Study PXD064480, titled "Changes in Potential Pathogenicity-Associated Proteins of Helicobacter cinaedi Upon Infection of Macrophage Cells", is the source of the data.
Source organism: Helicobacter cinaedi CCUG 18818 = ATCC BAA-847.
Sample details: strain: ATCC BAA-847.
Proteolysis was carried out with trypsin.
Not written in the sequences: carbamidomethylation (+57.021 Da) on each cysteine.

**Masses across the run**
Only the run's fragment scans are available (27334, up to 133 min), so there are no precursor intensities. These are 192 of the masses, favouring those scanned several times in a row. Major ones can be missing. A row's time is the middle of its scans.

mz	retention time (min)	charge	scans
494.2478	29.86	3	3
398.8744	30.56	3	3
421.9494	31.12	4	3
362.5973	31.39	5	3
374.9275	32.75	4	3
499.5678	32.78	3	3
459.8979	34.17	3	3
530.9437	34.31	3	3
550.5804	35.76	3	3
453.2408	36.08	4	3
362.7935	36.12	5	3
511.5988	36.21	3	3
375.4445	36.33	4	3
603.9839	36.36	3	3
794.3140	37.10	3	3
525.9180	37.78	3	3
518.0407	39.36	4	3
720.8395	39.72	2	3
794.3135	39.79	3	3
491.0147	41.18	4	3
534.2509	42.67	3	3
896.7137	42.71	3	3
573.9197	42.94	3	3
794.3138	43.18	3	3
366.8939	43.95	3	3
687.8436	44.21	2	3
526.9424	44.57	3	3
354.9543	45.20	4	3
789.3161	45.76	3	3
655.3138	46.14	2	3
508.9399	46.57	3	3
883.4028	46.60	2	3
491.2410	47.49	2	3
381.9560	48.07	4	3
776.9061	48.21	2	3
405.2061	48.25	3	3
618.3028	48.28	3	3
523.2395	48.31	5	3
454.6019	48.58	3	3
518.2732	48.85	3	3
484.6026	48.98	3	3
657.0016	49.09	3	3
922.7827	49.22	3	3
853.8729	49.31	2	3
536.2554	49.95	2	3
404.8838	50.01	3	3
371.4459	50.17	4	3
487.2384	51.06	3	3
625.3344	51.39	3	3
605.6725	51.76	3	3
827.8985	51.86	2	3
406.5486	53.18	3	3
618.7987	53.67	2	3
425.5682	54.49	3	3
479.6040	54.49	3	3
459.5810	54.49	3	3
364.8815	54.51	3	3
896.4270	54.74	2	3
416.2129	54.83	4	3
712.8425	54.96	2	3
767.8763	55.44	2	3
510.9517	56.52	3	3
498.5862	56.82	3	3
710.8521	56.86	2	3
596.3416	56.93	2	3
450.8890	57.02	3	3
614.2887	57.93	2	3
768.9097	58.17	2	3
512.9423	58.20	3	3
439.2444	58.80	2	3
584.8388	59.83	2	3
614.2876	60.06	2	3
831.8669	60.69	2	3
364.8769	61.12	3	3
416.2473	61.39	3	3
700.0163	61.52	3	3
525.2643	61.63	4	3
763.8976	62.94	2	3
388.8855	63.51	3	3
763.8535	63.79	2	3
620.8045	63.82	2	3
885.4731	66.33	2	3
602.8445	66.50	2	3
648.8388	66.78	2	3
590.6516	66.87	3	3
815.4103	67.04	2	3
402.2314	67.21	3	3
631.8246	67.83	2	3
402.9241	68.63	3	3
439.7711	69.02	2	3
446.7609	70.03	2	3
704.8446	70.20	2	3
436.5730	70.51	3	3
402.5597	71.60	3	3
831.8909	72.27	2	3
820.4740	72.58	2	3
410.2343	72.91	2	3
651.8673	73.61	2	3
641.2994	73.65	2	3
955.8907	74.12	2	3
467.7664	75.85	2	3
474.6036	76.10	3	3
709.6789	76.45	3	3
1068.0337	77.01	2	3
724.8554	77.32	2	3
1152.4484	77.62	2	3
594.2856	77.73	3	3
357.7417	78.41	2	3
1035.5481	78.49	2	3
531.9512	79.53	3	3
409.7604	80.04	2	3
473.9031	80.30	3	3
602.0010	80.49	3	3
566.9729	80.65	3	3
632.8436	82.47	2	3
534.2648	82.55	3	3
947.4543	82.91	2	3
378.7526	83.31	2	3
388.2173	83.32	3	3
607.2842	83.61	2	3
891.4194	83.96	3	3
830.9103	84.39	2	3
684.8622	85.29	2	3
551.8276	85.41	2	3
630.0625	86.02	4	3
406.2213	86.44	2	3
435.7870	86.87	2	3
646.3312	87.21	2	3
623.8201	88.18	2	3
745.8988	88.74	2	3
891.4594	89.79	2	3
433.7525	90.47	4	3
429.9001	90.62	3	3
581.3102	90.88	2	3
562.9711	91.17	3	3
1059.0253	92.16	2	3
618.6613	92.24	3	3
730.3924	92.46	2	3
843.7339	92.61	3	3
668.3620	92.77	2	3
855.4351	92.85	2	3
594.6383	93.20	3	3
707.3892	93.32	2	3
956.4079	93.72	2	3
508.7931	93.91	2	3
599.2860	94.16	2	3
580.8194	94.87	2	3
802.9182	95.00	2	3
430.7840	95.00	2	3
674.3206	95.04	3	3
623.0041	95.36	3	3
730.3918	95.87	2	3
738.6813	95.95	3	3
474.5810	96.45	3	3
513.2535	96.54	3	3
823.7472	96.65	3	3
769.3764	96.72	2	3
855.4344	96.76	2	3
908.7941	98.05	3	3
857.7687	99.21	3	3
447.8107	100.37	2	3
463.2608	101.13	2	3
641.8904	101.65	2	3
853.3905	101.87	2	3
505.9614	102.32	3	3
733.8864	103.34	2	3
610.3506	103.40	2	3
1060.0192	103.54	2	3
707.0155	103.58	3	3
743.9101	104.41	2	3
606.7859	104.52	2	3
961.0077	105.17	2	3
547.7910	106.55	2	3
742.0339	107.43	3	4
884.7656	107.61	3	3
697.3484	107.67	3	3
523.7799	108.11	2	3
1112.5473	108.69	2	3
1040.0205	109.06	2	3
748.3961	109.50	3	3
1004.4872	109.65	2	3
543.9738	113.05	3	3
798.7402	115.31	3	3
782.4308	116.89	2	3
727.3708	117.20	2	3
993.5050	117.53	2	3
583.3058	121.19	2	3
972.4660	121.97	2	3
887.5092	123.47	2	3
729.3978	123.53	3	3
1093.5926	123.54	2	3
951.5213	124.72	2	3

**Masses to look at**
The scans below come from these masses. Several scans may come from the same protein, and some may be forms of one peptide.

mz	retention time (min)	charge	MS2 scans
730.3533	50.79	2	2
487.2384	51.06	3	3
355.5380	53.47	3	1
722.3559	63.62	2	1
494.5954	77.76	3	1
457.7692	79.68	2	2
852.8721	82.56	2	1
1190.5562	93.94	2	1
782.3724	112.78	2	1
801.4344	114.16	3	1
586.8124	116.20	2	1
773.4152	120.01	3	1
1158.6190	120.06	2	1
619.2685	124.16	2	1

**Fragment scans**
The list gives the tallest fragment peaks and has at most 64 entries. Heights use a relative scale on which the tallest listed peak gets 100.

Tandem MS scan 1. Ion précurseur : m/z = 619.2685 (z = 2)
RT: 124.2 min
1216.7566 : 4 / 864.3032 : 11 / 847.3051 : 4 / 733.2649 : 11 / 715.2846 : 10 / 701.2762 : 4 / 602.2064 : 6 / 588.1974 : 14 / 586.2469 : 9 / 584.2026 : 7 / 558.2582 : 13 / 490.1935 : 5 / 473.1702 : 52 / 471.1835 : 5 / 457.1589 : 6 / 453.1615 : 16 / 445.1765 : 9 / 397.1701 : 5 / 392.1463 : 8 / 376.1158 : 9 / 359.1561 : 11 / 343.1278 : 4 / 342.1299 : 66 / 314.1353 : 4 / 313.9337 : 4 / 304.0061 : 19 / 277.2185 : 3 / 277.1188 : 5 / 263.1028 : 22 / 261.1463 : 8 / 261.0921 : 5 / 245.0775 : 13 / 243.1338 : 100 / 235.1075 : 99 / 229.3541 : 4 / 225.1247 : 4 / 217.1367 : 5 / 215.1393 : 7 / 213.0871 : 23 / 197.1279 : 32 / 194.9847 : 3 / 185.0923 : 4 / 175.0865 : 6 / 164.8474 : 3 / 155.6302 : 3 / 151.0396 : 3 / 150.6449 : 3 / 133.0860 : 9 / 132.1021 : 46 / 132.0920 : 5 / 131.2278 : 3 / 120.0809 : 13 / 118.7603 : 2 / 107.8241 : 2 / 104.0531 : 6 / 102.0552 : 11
Proposed sequence: DFEPDEMIEL, probability 85% / anything else, probability 15%
Peaks accounted for:
  243.13 y2-H2O
  235.11 a2
  342.13 internal EPD
  473.17 internal PDEM
  132.10 y1
  213.09 internal PD
  263.10 b2
  120.08 imm F
  245.08 internal DE
  102.06 imm E
  864.30 b7
  733.26 b6
  376.12 internal DEM
  261.15 y2
  392.15 b3
  104.05 imm M
  277.12 internal FE
  471.18 b4-H2O
  261.09 internal EM
  185.09 internal PD-CO

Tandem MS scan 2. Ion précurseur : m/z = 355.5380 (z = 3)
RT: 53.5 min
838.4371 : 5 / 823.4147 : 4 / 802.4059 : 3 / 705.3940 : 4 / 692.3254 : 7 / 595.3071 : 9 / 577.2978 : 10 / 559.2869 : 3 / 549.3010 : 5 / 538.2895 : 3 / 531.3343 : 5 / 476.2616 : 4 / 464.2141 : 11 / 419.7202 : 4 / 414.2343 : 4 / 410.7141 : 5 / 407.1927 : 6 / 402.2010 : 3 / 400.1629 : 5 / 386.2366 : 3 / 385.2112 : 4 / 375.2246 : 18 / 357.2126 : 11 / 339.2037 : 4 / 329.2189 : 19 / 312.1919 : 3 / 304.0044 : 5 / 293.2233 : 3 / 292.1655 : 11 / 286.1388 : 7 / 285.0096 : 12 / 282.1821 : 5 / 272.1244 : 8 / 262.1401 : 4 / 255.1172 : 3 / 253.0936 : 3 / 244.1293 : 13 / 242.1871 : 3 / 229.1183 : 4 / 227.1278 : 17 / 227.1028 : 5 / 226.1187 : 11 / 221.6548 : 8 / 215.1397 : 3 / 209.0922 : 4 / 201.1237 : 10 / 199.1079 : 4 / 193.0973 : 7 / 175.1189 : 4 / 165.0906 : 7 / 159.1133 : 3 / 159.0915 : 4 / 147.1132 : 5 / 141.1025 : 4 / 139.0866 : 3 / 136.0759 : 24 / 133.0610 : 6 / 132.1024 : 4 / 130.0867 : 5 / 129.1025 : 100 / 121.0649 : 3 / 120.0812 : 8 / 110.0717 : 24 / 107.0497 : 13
Proposed sequence: IKDLGYKDI, probability 99%
Peaks accounted for:
  136.08 imm Y
  329.22 a3
  375.22 y3
  464.21 internal GYKD
  357.21 b3
  577.30 y5-H2O
  595.31 y5
  286.14 internal DLG
  407.19 internal YKD
  414.23 internal KDLG
  823.41 y7
  476.26 y8++
  132.10 y1
  339.20 b3-H2O
  229.12 y2-H2O
  538.29 y4
  242.19 b2

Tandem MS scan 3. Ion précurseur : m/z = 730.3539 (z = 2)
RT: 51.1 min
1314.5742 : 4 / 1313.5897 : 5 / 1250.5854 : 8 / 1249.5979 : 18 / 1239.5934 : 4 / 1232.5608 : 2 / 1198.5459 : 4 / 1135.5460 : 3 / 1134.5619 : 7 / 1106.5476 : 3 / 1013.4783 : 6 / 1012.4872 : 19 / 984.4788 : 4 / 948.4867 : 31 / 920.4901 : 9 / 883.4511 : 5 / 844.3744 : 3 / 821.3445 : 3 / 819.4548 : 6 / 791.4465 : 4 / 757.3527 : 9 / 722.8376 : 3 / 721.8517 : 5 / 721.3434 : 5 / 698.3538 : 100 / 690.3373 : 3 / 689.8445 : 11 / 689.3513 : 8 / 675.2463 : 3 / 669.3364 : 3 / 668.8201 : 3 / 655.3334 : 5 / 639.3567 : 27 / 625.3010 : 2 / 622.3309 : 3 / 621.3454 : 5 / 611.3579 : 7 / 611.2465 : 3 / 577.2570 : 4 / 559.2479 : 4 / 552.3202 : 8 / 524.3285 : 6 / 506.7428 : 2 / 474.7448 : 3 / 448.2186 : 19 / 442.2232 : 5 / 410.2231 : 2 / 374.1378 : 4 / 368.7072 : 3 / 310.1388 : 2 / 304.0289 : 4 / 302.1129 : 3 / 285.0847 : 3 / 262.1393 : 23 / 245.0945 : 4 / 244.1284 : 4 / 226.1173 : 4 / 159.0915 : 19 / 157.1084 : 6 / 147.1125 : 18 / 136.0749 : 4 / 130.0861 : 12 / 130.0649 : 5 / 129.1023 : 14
Proposed sequence: RPAGGISPM[Oxidation]EWDK, probability 99%
Peaks accounted for:
  698.35 p-CH4SO++
  948.49 b10-CH4SO
  639.36 b7
  262.14 y2
  1012.49 b10
  448.22 y3
  159.09 imm W
  147.11 y1
  1249.60 b12-CH4SO
  129.10 y1-H2O
  130.09 y1-NH3
  757.35 y6-CH4SO
  552.32 b6
  1134.56 b11-CH4SO
  611.36 a7
  524.33 a6
  621.35 b7-H2O
  1313.59 b12
  721.85 p-H2O++ isotope
  883.45 b9
  721.34 p-H2O++
  442.22 b9++
  374.14 internal PM[Oxidation]E
  1239.59 y12-CH4SO
  1198.55 b11
  244.13 y2-H2O
  226.12 internal PAG
  559.25 y4-H2O
  577.26 y4
  844.37 y7-CH4SO
  821.34 y6
  675.25 internal PM[Oxidation]EWD
  622.33 b7-NH3
  368.71 b8++
  506.74 b10++

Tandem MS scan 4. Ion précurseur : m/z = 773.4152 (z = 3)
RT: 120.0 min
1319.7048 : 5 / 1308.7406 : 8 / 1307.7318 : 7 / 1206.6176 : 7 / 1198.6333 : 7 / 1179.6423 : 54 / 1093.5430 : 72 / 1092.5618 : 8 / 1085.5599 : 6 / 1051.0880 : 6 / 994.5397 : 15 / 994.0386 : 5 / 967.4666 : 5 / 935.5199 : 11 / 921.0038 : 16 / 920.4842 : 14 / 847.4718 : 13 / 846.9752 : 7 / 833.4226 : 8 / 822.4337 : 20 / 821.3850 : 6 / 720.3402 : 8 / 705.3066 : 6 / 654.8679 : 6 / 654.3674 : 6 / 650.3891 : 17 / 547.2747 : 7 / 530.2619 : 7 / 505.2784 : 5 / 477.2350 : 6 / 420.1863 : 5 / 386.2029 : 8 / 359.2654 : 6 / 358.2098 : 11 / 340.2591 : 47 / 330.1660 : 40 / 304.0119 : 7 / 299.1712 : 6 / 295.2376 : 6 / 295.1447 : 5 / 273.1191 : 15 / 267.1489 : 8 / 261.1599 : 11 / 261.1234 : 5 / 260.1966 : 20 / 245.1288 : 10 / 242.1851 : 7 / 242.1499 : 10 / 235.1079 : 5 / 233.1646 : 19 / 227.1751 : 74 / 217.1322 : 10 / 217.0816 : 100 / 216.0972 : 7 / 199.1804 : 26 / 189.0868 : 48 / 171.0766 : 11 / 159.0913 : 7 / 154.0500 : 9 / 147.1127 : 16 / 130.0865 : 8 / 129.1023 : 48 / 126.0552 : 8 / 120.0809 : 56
Proposed sequence: SELFFSQGLKPFLGDSGFVLK picked at isotope +2, probability 95%
Peaks accounted for:
  217.08 b2
  120.08 imm F
  1179.64 y11
  129.10 y1-H2O
  189.09 a2
  330.17 b3
  260.20 y2
  822.43 y8
  233.16 internal LF-CO
  650.39 y6
  147.11 y1
  994.54 y18++ isotope
  273.12 internal SQG
  847.47 y16++ isotope
  261.16 internal LF
  358.21 internal PFL
  935.52 y9
  217.13 internal PF-CO
  245.13 internal PF
  1308.74 y12 isotope
  386.20 internal SQGL
  130.09 y1-NH3
  267.15 internal FF-CO
  1307.73 y12
  530.26 internal PFLGD
  216.10 internal SQ
  846.98 y16++
  242.19 y2-H2O
  654.87 y12++ isotope
  359.27 y3
  654.37 y12++
  299.17 internal QGL
  477.24 b4
  1085.56 b20++
  821.39 b7-H2O
  994.04 y18++
  235.11 internal FS
  295.14 internal FF
  420.19 internal FSQG

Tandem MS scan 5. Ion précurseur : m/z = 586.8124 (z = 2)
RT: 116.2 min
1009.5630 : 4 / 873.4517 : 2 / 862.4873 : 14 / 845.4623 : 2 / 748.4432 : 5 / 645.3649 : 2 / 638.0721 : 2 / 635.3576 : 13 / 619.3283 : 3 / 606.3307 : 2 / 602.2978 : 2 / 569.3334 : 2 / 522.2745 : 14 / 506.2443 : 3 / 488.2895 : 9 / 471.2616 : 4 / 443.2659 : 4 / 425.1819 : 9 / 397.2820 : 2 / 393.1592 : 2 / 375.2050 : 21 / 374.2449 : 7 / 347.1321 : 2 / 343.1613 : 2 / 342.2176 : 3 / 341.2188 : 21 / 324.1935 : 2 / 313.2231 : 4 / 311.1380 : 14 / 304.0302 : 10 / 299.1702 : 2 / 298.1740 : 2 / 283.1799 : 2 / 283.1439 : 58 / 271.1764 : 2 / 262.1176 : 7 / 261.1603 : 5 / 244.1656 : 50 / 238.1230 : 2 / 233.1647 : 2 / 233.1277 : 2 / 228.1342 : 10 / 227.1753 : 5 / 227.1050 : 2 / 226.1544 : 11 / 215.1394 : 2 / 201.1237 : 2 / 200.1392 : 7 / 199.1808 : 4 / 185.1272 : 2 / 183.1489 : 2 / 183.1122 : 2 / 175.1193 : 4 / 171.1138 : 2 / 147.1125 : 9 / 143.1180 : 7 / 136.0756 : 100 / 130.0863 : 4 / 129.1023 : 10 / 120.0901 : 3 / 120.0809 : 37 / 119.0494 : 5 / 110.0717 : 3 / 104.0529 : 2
Proposed sequence: YFNLIFMPK, probability 99%
Peaks accounted for:
  136.08 imm Y
  283.14 a2
  244.17 y2
  120.08 imm F
  341.22 internal NLI
  375.21 y3
  862.49 y7
  522.27 y4
  311.14 b2
  635.36 y5
  226.15 y2-H2O
  228.13 internal NL
  129.10 y1-H2O
  147.11 y1
  488.29 internal FNLI
  425.18 b3
  262.12 internal FN
  200.14 internal NL-CO
  374.24 internal LIF
  261.16 internal IF
  748.44 y6
  227.18 internal LI
  1009.56 y8
  130.09 y1-NH3
  199.18 internal LI-CO
  845.46 y7-NH3
  233.16 internal IF-CO
  104.05 imm M

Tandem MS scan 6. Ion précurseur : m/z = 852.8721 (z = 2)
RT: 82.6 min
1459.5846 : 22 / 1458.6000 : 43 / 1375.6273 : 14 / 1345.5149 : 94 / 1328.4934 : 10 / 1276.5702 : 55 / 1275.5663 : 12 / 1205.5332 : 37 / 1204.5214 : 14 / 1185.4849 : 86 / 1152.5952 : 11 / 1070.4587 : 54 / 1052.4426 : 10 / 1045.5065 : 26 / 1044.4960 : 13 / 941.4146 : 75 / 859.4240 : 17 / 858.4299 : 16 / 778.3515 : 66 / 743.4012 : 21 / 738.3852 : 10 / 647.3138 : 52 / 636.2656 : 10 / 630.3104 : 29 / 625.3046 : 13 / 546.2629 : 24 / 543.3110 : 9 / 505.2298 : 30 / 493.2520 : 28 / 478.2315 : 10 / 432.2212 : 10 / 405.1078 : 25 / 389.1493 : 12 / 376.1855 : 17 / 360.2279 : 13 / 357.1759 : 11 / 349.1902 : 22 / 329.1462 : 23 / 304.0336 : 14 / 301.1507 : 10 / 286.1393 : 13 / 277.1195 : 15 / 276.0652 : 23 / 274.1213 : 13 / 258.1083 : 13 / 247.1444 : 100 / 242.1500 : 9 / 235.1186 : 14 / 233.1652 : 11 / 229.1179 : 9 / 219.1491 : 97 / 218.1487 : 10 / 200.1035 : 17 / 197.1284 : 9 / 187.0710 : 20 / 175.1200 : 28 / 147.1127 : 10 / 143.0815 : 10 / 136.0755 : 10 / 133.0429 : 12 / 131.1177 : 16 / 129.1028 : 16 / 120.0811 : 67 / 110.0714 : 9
Proposed sequence: VFLCDEYMTNQER, probability 99%
Peaks accounted for:
  247.14 b2
  219.15 a2
  1345.51 y10
  1185.48 y9
  941.41 y7
  120.08 imm F
  778.35 y6
  1070.46 y8
  647.31 y5
  1458.60 y11
  175.12 y1
  405.11 internal CDE
  546.26 y4
  276.07 internal CD
  274.12 internal LC
  258.11 internal QE
  360.23 b3
  133.04 imm C(cam)
  389.15 internal LCD
  1328.49 y10-NH3
  136.08 imm Y
  432.22 y3
  1052.44 y8-H2O

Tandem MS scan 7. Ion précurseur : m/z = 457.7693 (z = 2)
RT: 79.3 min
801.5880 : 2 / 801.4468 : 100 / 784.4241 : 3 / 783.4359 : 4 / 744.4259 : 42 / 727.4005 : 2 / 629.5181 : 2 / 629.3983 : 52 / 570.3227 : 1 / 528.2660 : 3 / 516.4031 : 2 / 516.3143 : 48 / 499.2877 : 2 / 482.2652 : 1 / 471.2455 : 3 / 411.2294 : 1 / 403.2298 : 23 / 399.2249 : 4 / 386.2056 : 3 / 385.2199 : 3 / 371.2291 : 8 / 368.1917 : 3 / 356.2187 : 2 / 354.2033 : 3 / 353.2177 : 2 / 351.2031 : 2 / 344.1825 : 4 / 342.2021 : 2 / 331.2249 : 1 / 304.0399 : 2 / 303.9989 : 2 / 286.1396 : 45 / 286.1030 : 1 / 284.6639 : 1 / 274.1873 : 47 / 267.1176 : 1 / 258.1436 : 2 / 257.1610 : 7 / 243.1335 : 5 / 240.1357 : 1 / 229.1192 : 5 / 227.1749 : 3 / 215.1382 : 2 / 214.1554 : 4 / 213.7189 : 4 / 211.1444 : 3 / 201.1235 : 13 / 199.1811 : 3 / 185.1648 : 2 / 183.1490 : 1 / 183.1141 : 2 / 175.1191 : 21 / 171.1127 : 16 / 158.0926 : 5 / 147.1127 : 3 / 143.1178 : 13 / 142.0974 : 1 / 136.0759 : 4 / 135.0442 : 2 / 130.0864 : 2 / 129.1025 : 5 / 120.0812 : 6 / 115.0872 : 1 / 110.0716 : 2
Proposed sequence: LGDLLEVR, probability 99%
Peaks accounted for:
  801.45 y7
  629.40 y5
  516.31 y4
  274.19 y2
  286.14 b3
  744.43 y6
  403.23 y3
  175.12 y1
  171.11 b2
  201.12 internal DL-CO
  143.12 a2
  371.23 a4
  257.16 y2-NH3
  158.09 y1-NH3
  243.13 internal LE
  229.12 internal DL
  783.44 y7-H2O
  399.22 b4
  784.42 y7-NH3
  385.22 y3-H2O
  227.17 internal LL
  199.18 internal LL-CO
  386.21 y3-NH3
  471.25 internal DLLE
  342.20 internal DLL
  499.29 y4-NH3
  215.14 internal LE-CO
  727.40 y6-NH3
  356.22 internal LLE
  258.14 a3

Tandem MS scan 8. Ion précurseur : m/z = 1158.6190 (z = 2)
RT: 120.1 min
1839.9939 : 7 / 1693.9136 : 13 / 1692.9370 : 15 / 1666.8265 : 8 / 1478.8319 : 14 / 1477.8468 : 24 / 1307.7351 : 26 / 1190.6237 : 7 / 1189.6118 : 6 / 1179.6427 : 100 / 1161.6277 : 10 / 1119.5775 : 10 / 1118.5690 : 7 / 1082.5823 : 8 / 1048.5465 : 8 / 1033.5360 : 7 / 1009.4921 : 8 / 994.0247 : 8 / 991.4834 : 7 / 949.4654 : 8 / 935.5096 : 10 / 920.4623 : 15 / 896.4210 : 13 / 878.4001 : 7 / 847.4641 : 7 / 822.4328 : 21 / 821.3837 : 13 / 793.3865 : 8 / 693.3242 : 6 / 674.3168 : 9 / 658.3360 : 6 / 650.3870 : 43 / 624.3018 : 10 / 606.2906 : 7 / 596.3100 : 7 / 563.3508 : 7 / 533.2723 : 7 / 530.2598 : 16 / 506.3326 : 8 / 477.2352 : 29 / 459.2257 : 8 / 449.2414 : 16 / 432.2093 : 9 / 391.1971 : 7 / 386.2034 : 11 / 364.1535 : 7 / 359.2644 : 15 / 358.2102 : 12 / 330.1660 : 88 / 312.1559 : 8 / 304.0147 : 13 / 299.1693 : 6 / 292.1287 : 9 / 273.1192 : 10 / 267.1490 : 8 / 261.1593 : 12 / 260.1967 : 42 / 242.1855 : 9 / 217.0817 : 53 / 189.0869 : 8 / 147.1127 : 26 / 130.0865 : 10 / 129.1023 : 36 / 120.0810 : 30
Proposed sequence: SELFFSQGLKPFLGDSGFVLK, probability 99%
Peaks accounted for:
  1179.64 y11
  330.17 b3
  217.08 b2
  650.39 y6
  260.20 y2
  129.10 y1-H2O
  120.08 imm F
  477.24 b4
  1307.74 y12
  147.11 y1
  1477.85 y14
  822.43 y8
  449.24 a4
  530.26 internal PFLGD
  359.26 y3
  1692.94 y16
  896.42 b8
  821.38 b7-H2O
  261.16 internal LF
  358.21 internal PFL
  386.20 internal SQGL
  130.09 y1-NH3
  624.30 b5
  273.12 internal SQG
  935.51 y9
  1161.63 y11-H2O
  1119.58 b10-H2O
  292.13 internal SGF
  242.19 y2-H2O
  189.09 a2
  312.16 b3-H2O
  1666.83 b15
  459.23 b4-H2O
  506.33 y4
  1082.58 y10
  1009.49 b9
  994.02 y18++
  391.20 internal SGFV
  991.48 b9-H2O
  563.35 y5
  596.31 a5
  606.29 b5-H2O
  878.40 b8-H2O
  1839.99 y17
  693.32 b6-H2O
  299.17 internal QGL

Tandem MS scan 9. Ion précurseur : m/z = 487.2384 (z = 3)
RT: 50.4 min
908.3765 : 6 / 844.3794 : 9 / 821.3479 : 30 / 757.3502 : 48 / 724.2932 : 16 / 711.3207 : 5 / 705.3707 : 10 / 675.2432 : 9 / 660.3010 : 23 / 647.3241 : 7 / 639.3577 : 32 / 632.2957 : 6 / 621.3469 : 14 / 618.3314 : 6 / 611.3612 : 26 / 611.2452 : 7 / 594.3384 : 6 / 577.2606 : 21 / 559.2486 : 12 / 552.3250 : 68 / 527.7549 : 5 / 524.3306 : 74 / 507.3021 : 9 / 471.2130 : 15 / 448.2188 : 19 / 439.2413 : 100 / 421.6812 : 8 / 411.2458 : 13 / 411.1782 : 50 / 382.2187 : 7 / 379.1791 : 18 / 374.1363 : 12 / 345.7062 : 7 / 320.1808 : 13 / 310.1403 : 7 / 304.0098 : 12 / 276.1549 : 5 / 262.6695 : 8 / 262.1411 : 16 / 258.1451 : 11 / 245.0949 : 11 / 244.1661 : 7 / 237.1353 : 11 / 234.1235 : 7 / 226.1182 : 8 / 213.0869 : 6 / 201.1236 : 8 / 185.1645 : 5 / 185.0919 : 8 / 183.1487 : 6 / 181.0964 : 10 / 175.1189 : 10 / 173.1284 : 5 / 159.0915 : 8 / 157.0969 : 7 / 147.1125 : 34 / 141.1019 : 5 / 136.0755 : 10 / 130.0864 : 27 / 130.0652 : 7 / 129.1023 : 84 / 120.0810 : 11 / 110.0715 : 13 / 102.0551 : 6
The same neutral mass as scan 3, in a different charge state. Recurring here: scan 3's b6, b7, y1, y2, y3, y4 and y6.
Proposed sequence: RPAGGISPM[Oxidation]EWDK, probability 99%
Peaks accounted for:
  439.24 b5
  129.10 y1-H2O
  524.33 a6
  552.33 b6
  411.18 y6++
  757.35 y6-CH4SO
  147.11 y1
  639.36 b7
  821.35 y6
  130.09 y1-NH3
  611.36 a7
  660.30 y5-CH4SO
  577.26 y4
  448.22 y3
  379.18 y6-CH4SO++
  724.29 y5
  262.14 y2
  621.35 b7-H2O
  320.18 b7++
  411.25 a5
  559.25 y4-H2O
  374.14 internal PM[Oxidation]E
  245.09 internal PM[Oxidation]
  237.14 b2-NH3
  258.15 internal GIS
  675.24 internal PM[Oxidation]EWD
  844.38 y7-CH4SO
  226.12 internal PAG
  159.09 imm W
  185.09 internal SP
  201.12 internal IS
  382.22 b4
  157.10 internal SP-CO
  908.38 y7
  102.06 imm E
  173.13 internal IS-CO

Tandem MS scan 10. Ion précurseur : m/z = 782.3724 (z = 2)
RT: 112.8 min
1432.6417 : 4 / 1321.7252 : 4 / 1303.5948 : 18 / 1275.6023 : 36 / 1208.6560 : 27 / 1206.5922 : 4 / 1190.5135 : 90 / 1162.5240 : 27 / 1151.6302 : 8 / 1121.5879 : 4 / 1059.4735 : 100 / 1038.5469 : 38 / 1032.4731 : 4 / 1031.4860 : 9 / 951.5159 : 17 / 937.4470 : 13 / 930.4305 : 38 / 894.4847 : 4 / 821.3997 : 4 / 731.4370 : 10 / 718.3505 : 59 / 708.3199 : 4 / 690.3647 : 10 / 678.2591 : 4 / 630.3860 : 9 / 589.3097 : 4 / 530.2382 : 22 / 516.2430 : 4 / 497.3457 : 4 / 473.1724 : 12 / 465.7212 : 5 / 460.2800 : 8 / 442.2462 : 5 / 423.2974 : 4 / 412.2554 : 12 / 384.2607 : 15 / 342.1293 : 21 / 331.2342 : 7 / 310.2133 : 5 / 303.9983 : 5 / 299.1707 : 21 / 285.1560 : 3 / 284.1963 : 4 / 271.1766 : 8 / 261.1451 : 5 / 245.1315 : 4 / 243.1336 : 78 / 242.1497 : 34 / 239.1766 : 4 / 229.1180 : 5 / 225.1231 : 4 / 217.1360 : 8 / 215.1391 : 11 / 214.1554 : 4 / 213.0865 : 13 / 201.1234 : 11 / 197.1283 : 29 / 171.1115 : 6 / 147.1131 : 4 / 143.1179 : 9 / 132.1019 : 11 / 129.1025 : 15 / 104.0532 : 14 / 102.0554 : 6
Compared with scan 1, the neutral mass is about 326.21 Da heavier. Shared peaks include that scan's y1 and y2. Moved by the same mass: scan 1's b2 to 589.31 (b5 here), b3 to 718.35 (b6 here), b6 to 1059.47 (b9 here), b7 to 1190.51 (b10 here).
Proposed sequence: AVRDFEPDEMIEL, probability 99%
Peaks accounted for:
  1059.47 b9
  1190.51 b10
  243.13 y2-H2O
  718.35 b6
  930.43 b8
  1275.60 a11
  1162.52 a10
  530.24 b9++
  342.13 internal EPD
  1303.59 b11
  104.05 imm M
  213.09 internal PD
  473.17 internal PDEM
  132.10 y1
  143.12 a2
  217.14 internal MI-CO
  171.11 b2
  102.06 imm E
  465.72 b8++
  261.15 y2
  589.31 b5
  1432.64 b12
  245.13 internal MI
Probable second peptide in the scan: AGIIGISGYTGLELAK, charge 2, m/z 781.94; its peaks: y1 147.11, b3 242.15, y3 331.23, b5 412.26, y4 460.28, y6 630.39, y9 951.52, y10 1038.55, y11 1151.63, y12 1208.66

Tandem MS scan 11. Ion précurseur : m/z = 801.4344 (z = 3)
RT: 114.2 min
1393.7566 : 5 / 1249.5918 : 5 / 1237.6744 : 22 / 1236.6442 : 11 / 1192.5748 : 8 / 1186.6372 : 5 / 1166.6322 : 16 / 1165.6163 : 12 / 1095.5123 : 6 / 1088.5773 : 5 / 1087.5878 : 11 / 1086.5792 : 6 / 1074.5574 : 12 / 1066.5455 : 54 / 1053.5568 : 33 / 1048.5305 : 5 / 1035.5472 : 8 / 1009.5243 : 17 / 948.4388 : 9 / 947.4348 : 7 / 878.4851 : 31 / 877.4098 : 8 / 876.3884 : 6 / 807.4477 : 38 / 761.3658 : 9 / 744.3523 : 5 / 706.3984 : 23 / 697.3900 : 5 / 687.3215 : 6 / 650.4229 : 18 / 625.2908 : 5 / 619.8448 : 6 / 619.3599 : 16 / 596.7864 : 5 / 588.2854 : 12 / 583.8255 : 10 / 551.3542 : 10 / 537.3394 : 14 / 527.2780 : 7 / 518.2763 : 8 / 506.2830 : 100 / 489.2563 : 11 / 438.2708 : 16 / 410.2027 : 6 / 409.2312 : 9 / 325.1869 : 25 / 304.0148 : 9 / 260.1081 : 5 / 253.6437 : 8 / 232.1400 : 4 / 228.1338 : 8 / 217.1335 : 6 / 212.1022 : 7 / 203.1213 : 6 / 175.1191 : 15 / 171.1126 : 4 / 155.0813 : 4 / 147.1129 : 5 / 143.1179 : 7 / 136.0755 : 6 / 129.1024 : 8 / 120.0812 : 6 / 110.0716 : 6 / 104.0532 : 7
Proposed sequence: not identified

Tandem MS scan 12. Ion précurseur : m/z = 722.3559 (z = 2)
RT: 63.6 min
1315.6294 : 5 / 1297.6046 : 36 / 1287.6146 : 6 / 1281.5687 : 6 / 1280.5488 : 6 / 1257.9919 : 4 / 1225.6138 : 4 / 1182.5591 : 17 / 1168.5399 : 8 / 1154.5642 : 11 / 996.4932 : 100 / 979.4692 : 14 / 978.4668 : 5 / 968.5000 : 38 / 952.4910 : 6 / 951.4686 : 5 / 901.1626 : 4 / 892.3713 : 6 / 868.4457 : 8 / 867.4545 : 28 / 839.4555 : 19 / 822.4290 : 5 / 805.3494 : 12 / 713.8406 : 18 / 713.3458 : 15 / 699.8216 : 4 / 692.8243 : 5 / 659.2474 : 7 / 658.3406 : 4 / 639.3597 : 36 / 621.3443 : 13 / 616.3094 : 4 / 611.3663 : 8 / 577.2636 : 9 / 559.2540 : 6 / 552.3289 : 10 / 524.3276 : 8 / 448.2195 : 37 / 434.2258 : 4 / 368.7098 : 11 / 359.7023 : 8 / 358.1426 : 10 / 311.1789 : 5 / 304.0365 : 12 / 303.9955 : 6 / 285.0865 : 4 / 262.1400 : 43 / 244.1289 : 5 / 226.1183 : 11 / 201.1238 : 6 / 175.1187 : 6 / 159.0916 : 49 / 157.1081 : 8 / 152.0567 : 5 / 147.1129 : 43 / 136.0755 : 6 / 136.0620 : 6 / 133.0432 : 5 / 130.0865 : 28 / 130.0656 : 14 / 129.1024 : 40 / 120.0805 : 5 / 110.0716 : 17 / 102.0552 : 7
Relative to scan 3, this peptide measures about 16.00 Da lighter. Shared peaks include scan 3's b6, b7, b8++, y1, y2, y3 and y4. Moved by the same mass, divided by the ion's charge: scan 3's b9 to 867.45, b9++ to 434.23, b10 to 996.49, b11 to 1182.56, b12 to 1297.60.
Proposed sequence: RPAGGISPMEWDK, probability 99%
Peaks accounted for:
  996.49 b10
  159.09 imm W
  262.14 y2
  147.11 y1
  129.10 y1-H2O
  968.50 a10
  448.22 y3
  1297.60 b12
  639.36 b7
  867.45 b9
  130.09 y1-NH3
  839.46 a9
  713.84 p-NH3++
  1182.56 b11
  713.35 p-H2O++
  979.47 b10-NH3
  621.34 b7-H2O
  805.35 y6
  226.12 internal PAG
  368.71 b8++
  552.33 b6
  358.14 internal PME
  577.26 y4
  524.33 a6
  611.37 a7
  359.70 b8-H2O++
  659.25 internal PMEWD
  102.06 imm E
  1287.61 y12
  559.25 y4-H2O
  892.37 y7
  201.12 internal IS
  244.13 y2-H2O
  978.47 b10-H2O
  311.18 b7-H2O++
  434.23 b9++

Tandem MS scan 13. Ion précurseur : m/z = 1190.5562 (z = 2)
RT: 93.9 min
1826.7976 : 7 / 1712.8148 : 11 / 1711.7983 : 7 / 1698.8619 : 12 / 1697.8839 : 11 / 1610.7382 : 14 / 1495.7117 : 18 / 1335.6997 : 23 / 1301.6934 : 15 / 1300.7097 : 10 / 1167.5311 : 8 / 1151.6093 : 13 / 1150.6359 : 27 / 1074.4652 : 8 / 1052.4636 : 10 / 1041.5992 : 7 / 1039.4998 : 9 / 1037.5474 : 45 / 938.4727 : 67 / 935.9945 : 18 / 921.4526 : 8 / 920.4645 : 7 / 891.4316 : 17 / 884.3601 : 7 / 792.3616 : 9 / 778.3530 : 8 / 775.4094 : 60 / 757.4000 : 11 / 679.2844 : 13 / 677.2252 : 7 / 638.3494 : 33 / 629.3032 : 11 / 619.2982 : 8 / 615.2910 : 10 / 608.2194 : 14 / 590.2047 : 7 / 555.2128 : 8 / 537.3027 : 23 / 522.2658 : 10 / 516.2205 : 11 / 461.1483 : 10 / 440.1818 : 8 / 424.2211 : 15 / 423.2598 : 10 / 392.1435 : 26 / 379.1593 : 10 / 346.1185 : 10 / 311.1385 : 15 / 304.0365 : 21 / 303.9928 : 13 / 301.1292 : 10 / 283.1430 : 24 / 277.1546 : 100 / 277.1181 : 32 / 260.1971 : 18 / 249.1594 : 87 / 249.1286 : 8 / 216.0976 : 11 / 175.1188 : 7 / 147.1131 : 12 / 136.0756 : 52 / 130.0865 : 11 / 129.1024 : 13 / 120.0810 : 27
Proposed sequence: IYFEDTDCGQIVYHTNYIK picked at isotope +1, probability 99%
Peaks accounted for:
  277.15 b2
  249.16 a2
  938.47 y7
  775.41 y6
  136.08 imm Y
  1037.55 y8
  638.35 y5
  277.12 internal FE
  120.08 imm F
  1150.64 y9
  392.14 internal FED
  283.14 internal YF-CO
  1335.70 y11
  537.30 y4
  260.20 y2
  1495.71 y12
  424.22 b3
  311.14 internal YF
  1610.74 y13
  129.10 y1-H2O
  147.11 y1
  516.22 internal YHTN
  757.40 y6-H2O
  216.10 internal TN
  1712.81 y14 isotope
  130.09 y1-NH3
  461.15 internal EDTD
  379.16 internal TNY
  346.12 internal CGQ
  423.26 y3
  301.13 internal YH
  440.18 internal YFE
  921.45 y7-NH3
  1711.80 y14
  884.36 b7
  920.46 y7-H2O

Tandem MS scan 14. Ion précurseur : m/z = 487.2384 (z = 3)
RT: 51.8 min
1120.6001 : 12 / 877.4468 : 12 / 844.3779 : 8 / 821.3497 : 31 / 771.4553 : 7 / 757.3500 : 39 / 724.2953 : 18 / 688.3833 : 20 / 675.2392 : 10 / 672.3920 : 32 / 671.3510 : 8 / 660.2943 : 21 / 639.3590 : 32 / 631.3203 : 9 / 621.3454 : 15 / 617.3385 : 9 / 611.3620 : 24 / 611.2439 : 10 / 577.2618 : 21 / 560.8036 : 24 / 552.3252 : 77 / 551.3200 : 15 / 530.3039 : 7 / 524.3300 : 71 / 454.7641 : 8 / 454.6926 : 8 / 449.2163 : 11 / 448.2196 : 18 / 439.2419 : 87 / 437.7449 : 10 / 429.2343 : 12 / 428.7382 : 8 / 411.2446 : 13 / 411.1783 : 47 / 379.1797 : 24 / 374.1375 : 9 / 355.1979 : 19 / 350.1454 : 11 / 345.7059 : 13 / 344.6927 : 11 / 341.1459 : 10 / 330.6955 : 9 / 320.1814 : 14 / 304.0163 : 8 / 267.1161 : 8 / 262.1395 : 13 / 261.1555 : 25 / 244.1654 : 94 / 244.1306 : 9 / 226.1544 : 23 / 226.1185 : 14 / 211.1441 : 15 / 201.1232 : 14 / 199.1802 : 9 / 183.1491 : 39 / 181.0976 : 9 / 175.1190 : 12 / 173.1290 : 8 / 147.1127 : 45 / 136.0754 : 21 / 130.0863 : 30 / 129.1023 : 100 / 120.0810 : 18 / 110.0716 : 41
The same precursor as scan 9. The peaks in common include scan 9's b7++, y1, y2, y3, y4, y5, y6 and y6++.
Proposed sequence: RPAGGISPM[Oxidation]EWDK, probability 99%
Peaks accounted for:
  129.10 y1-H2O
  439.24 b5
  552.33 b6
  524.33 a6
  411.18 y6++
  147.11 y1
  757.35 y6-CH4SO
  639.36 b7
  821.35 y6
  130.09 y1-NH3
  611.36 a7
  379.18 y6-CH4SO++
  577.26 y4
  660.29 y5-CH4SO
  355.20 internal GISP
  724.30 y5
  448.22 y3
  621.35 b7-H2O
  320.18 b7++
  226.12 internal PAG
  411.24 a5
  262.14 y2
  675.24 internal PM[Oxidation]EWD
  374.14 internal PM[Oxidation]E
  244.13 y2-H2O
  454.69 y7++
  844.38 y7-CH4SO

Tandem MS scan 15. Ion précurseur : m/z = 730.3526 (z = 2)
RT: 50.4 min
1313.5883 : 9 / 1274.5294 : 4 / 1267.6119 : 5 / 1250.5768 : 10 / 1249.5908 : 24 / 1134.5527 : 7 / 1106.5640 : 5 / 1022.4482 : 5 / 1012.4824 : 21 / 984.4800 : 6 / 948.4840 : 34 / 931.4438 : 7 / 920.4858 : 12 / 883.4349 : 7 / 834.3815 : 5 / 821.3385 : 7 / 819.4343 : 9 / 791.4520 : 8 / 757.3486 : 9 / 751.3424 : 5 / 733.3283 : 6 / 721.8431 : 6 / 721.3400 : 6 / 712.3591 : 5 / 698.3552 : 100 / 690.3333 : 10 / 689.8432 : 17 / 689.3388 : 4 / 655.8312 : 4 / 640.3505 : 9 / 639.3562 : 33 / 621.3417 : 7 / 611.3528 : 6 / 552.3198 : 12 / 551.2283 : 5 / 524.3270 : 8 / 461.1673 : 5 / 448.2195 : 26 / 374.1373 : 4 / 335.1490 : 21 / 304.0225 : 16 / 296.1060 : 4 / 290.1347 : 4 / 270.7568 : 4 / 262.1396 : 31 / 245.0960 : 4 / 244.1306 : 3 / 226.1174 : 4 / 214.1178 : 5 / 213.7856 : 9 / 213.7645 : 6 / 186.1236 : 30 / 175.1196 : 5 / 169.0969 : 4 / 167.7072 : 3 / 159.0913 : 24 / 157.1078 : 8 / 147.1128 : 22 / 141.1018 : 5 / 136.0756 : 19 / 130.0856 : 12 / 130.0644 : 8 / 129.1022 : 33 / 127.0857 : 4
The same precursor as scan 3. The peaks in common include that scan's b7, b9, b10, b12, y1, y2, y3 and y6.
Proposed sequence: RPAGGISPM[Oxidation]EWDK, probability 99%
Peaks accounted for:
  698.36 p-CH4SO++
  948.48 b10-CH4SO
  129.10 y1-H2O
  639.36 b7
  262.14 y2
  448.22 y3
  159.09 imm W
  1249.59 b12-CH4SO
  147.11 y1
  1012.48 b10
  552.32 b6
  130.09 y1-NH3
  757.35 y6-CH4SO
  1313.59 b12
  524.33 a6
  883.43 b9
  621.34 b7-H2O
  821.34 y6
  721.84 p-NH3++
  721.34 p-H2O++
  461.17 internal SPM[Oxidation]E
  374.14 internal PM[Oxidation]E
  226.12 internal PAG
  244.13 y2-H2O

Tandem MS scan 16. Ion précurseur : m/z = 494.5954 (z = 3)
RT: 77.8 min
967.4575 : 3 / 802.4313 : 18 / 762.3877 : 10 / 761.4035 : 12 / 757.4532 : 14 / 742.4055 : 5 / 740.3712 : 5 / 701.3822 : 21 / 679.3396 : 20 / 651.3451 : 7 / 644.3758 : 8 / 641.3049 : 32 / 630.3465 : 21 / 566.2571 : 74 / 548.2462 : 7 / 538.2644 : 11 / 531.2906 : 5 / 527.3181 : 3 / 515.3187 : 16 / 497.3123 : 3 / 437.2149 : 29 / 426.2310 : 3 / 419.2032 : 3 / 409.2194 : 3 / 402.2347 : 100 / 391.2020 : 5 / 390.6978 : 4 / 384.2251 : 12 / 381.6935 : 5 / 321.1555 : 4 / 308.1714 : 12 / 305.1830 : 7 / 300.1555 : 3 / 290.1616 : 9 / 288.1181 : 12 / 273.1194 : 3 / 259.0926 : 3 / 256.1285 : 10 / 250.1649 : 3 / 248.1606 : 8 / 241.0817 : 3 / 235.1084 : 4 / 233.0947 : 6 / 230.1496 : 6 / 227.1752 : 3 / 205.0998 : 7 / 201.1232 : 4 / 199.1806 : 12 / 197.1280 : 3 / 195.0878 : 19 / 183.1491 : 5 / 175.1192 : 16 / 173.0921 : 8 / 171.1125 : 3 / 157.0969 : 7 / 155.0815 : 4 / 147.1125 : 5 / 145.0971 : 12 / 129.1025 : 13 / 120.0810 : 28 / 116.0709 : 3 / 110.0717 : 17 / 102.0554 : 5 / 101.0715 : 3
Proposed sequence: HGLEEITADIPGTK picked at isotope +1, probability 90%
Peaks accounted for:
  402.23 y4
  566.26 b5
  437.21 b4
  630.35 y6
  701.38 y7
  679.34 b6
  195.09 b2
  802.43 y8
  110.07 imm H
  515.32 y5
  129.10 y1-H2O
  308.17 b3
  384.23 y4-H2O
  145.10 internal TA-CO
  288.12 internal TAD
  538.26 a5
  256.13 internal PGT
  290.16 b3-H2O
  173.09 internal TA
  248.16 y2
  651.35 a6
  548.25 b5-H2O
  305.18 y3
  230.15 y2-H2O
  381.69 b7-H2O++
  147.11 y1
  391.20 b7++ isotope
  102.06 imm E
  155.08 internal PG
  390.70 b7++
  171.11 internal GL
  497.31 y5-H2O
  259.09 internal EE
  241.08 internal EE-H2O
  300.16 internal GLE
  409.22 a4
  116.07 y2-NH3++
  419.20 b4-H2O

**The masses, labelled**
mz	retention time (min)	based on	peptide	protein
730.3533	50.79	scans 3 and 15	RPAGGISPM[Oxidation]EWDK	neuB
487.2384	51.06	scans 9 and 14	RPAGGISPM[Oxidation]EWDK	neuB
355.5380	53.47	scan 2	IKDLGYKDI	Uncharacterized protein (A0AAI8MN71)
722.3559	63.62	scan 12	RPAGGISPMEWDK	neuB
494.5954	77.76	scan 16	HGLEEITADIPGTK picked at isotope +1	rpoB
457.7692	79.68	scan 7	LGDLLEVR	Tol-pal system-associated acyl-CoA thioesterase (A0AAI8QHN3)
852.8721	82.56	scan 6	VFLCDEYMTNQER	Uncharacterized protein (A0AAI8MN71)
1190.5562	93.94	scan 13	IYFEDTDCGQIVYHTNYIK picked at isotope +1	Tol-pal system-associated acyl-CoA thioesterase (A0AAI8QHN3)
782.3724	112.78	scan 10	AVRDFEPDEMIEL	neuB
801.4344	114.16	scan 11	unlabelled	-
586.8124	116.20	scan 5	YFNLIFMPK	Uncharacterized protein (A0AAI8MN71)
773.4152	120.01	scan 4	SELFFSQGLKPFLGDSGFVLK picked at isotope +2	Tol-pal system-associated acyl-CoA thioesterase (A0AAI8QHN3)
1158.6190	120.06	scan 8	SELFFSQGLKPFLGDSGFVLK	Tol-pal system-associated acyl-CoA thioesterase (A0AAI8QHN3)
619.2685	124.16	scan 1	DFEPDEMIEL	neuB

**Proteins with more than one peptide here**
- Scans 1, 3, 9, 10, 12, 14 and 15: 3 peptides of N-acetylneuraminate synthase (neuB, A0AAI8MNA6). These scans cover residues 305-317 and 323-335 of its 335 residues.
- Scans 2, 5 and 6: 3 peptides of Uncharacterized protein (HCBAA847_1478, A0AAI8MN71). These scans cover residues 162-170, 175-187 and 218-226 of its 226 residues.
- Scans 4, 7, 8 and 13: 3 peptides of Tol-pal system-associated acyl-CoA thioesterase (HCBAA847_1989, A0AAI8QHN3). These scans cover residues 8-26, 33-53 and 65-72 of its 134 residues.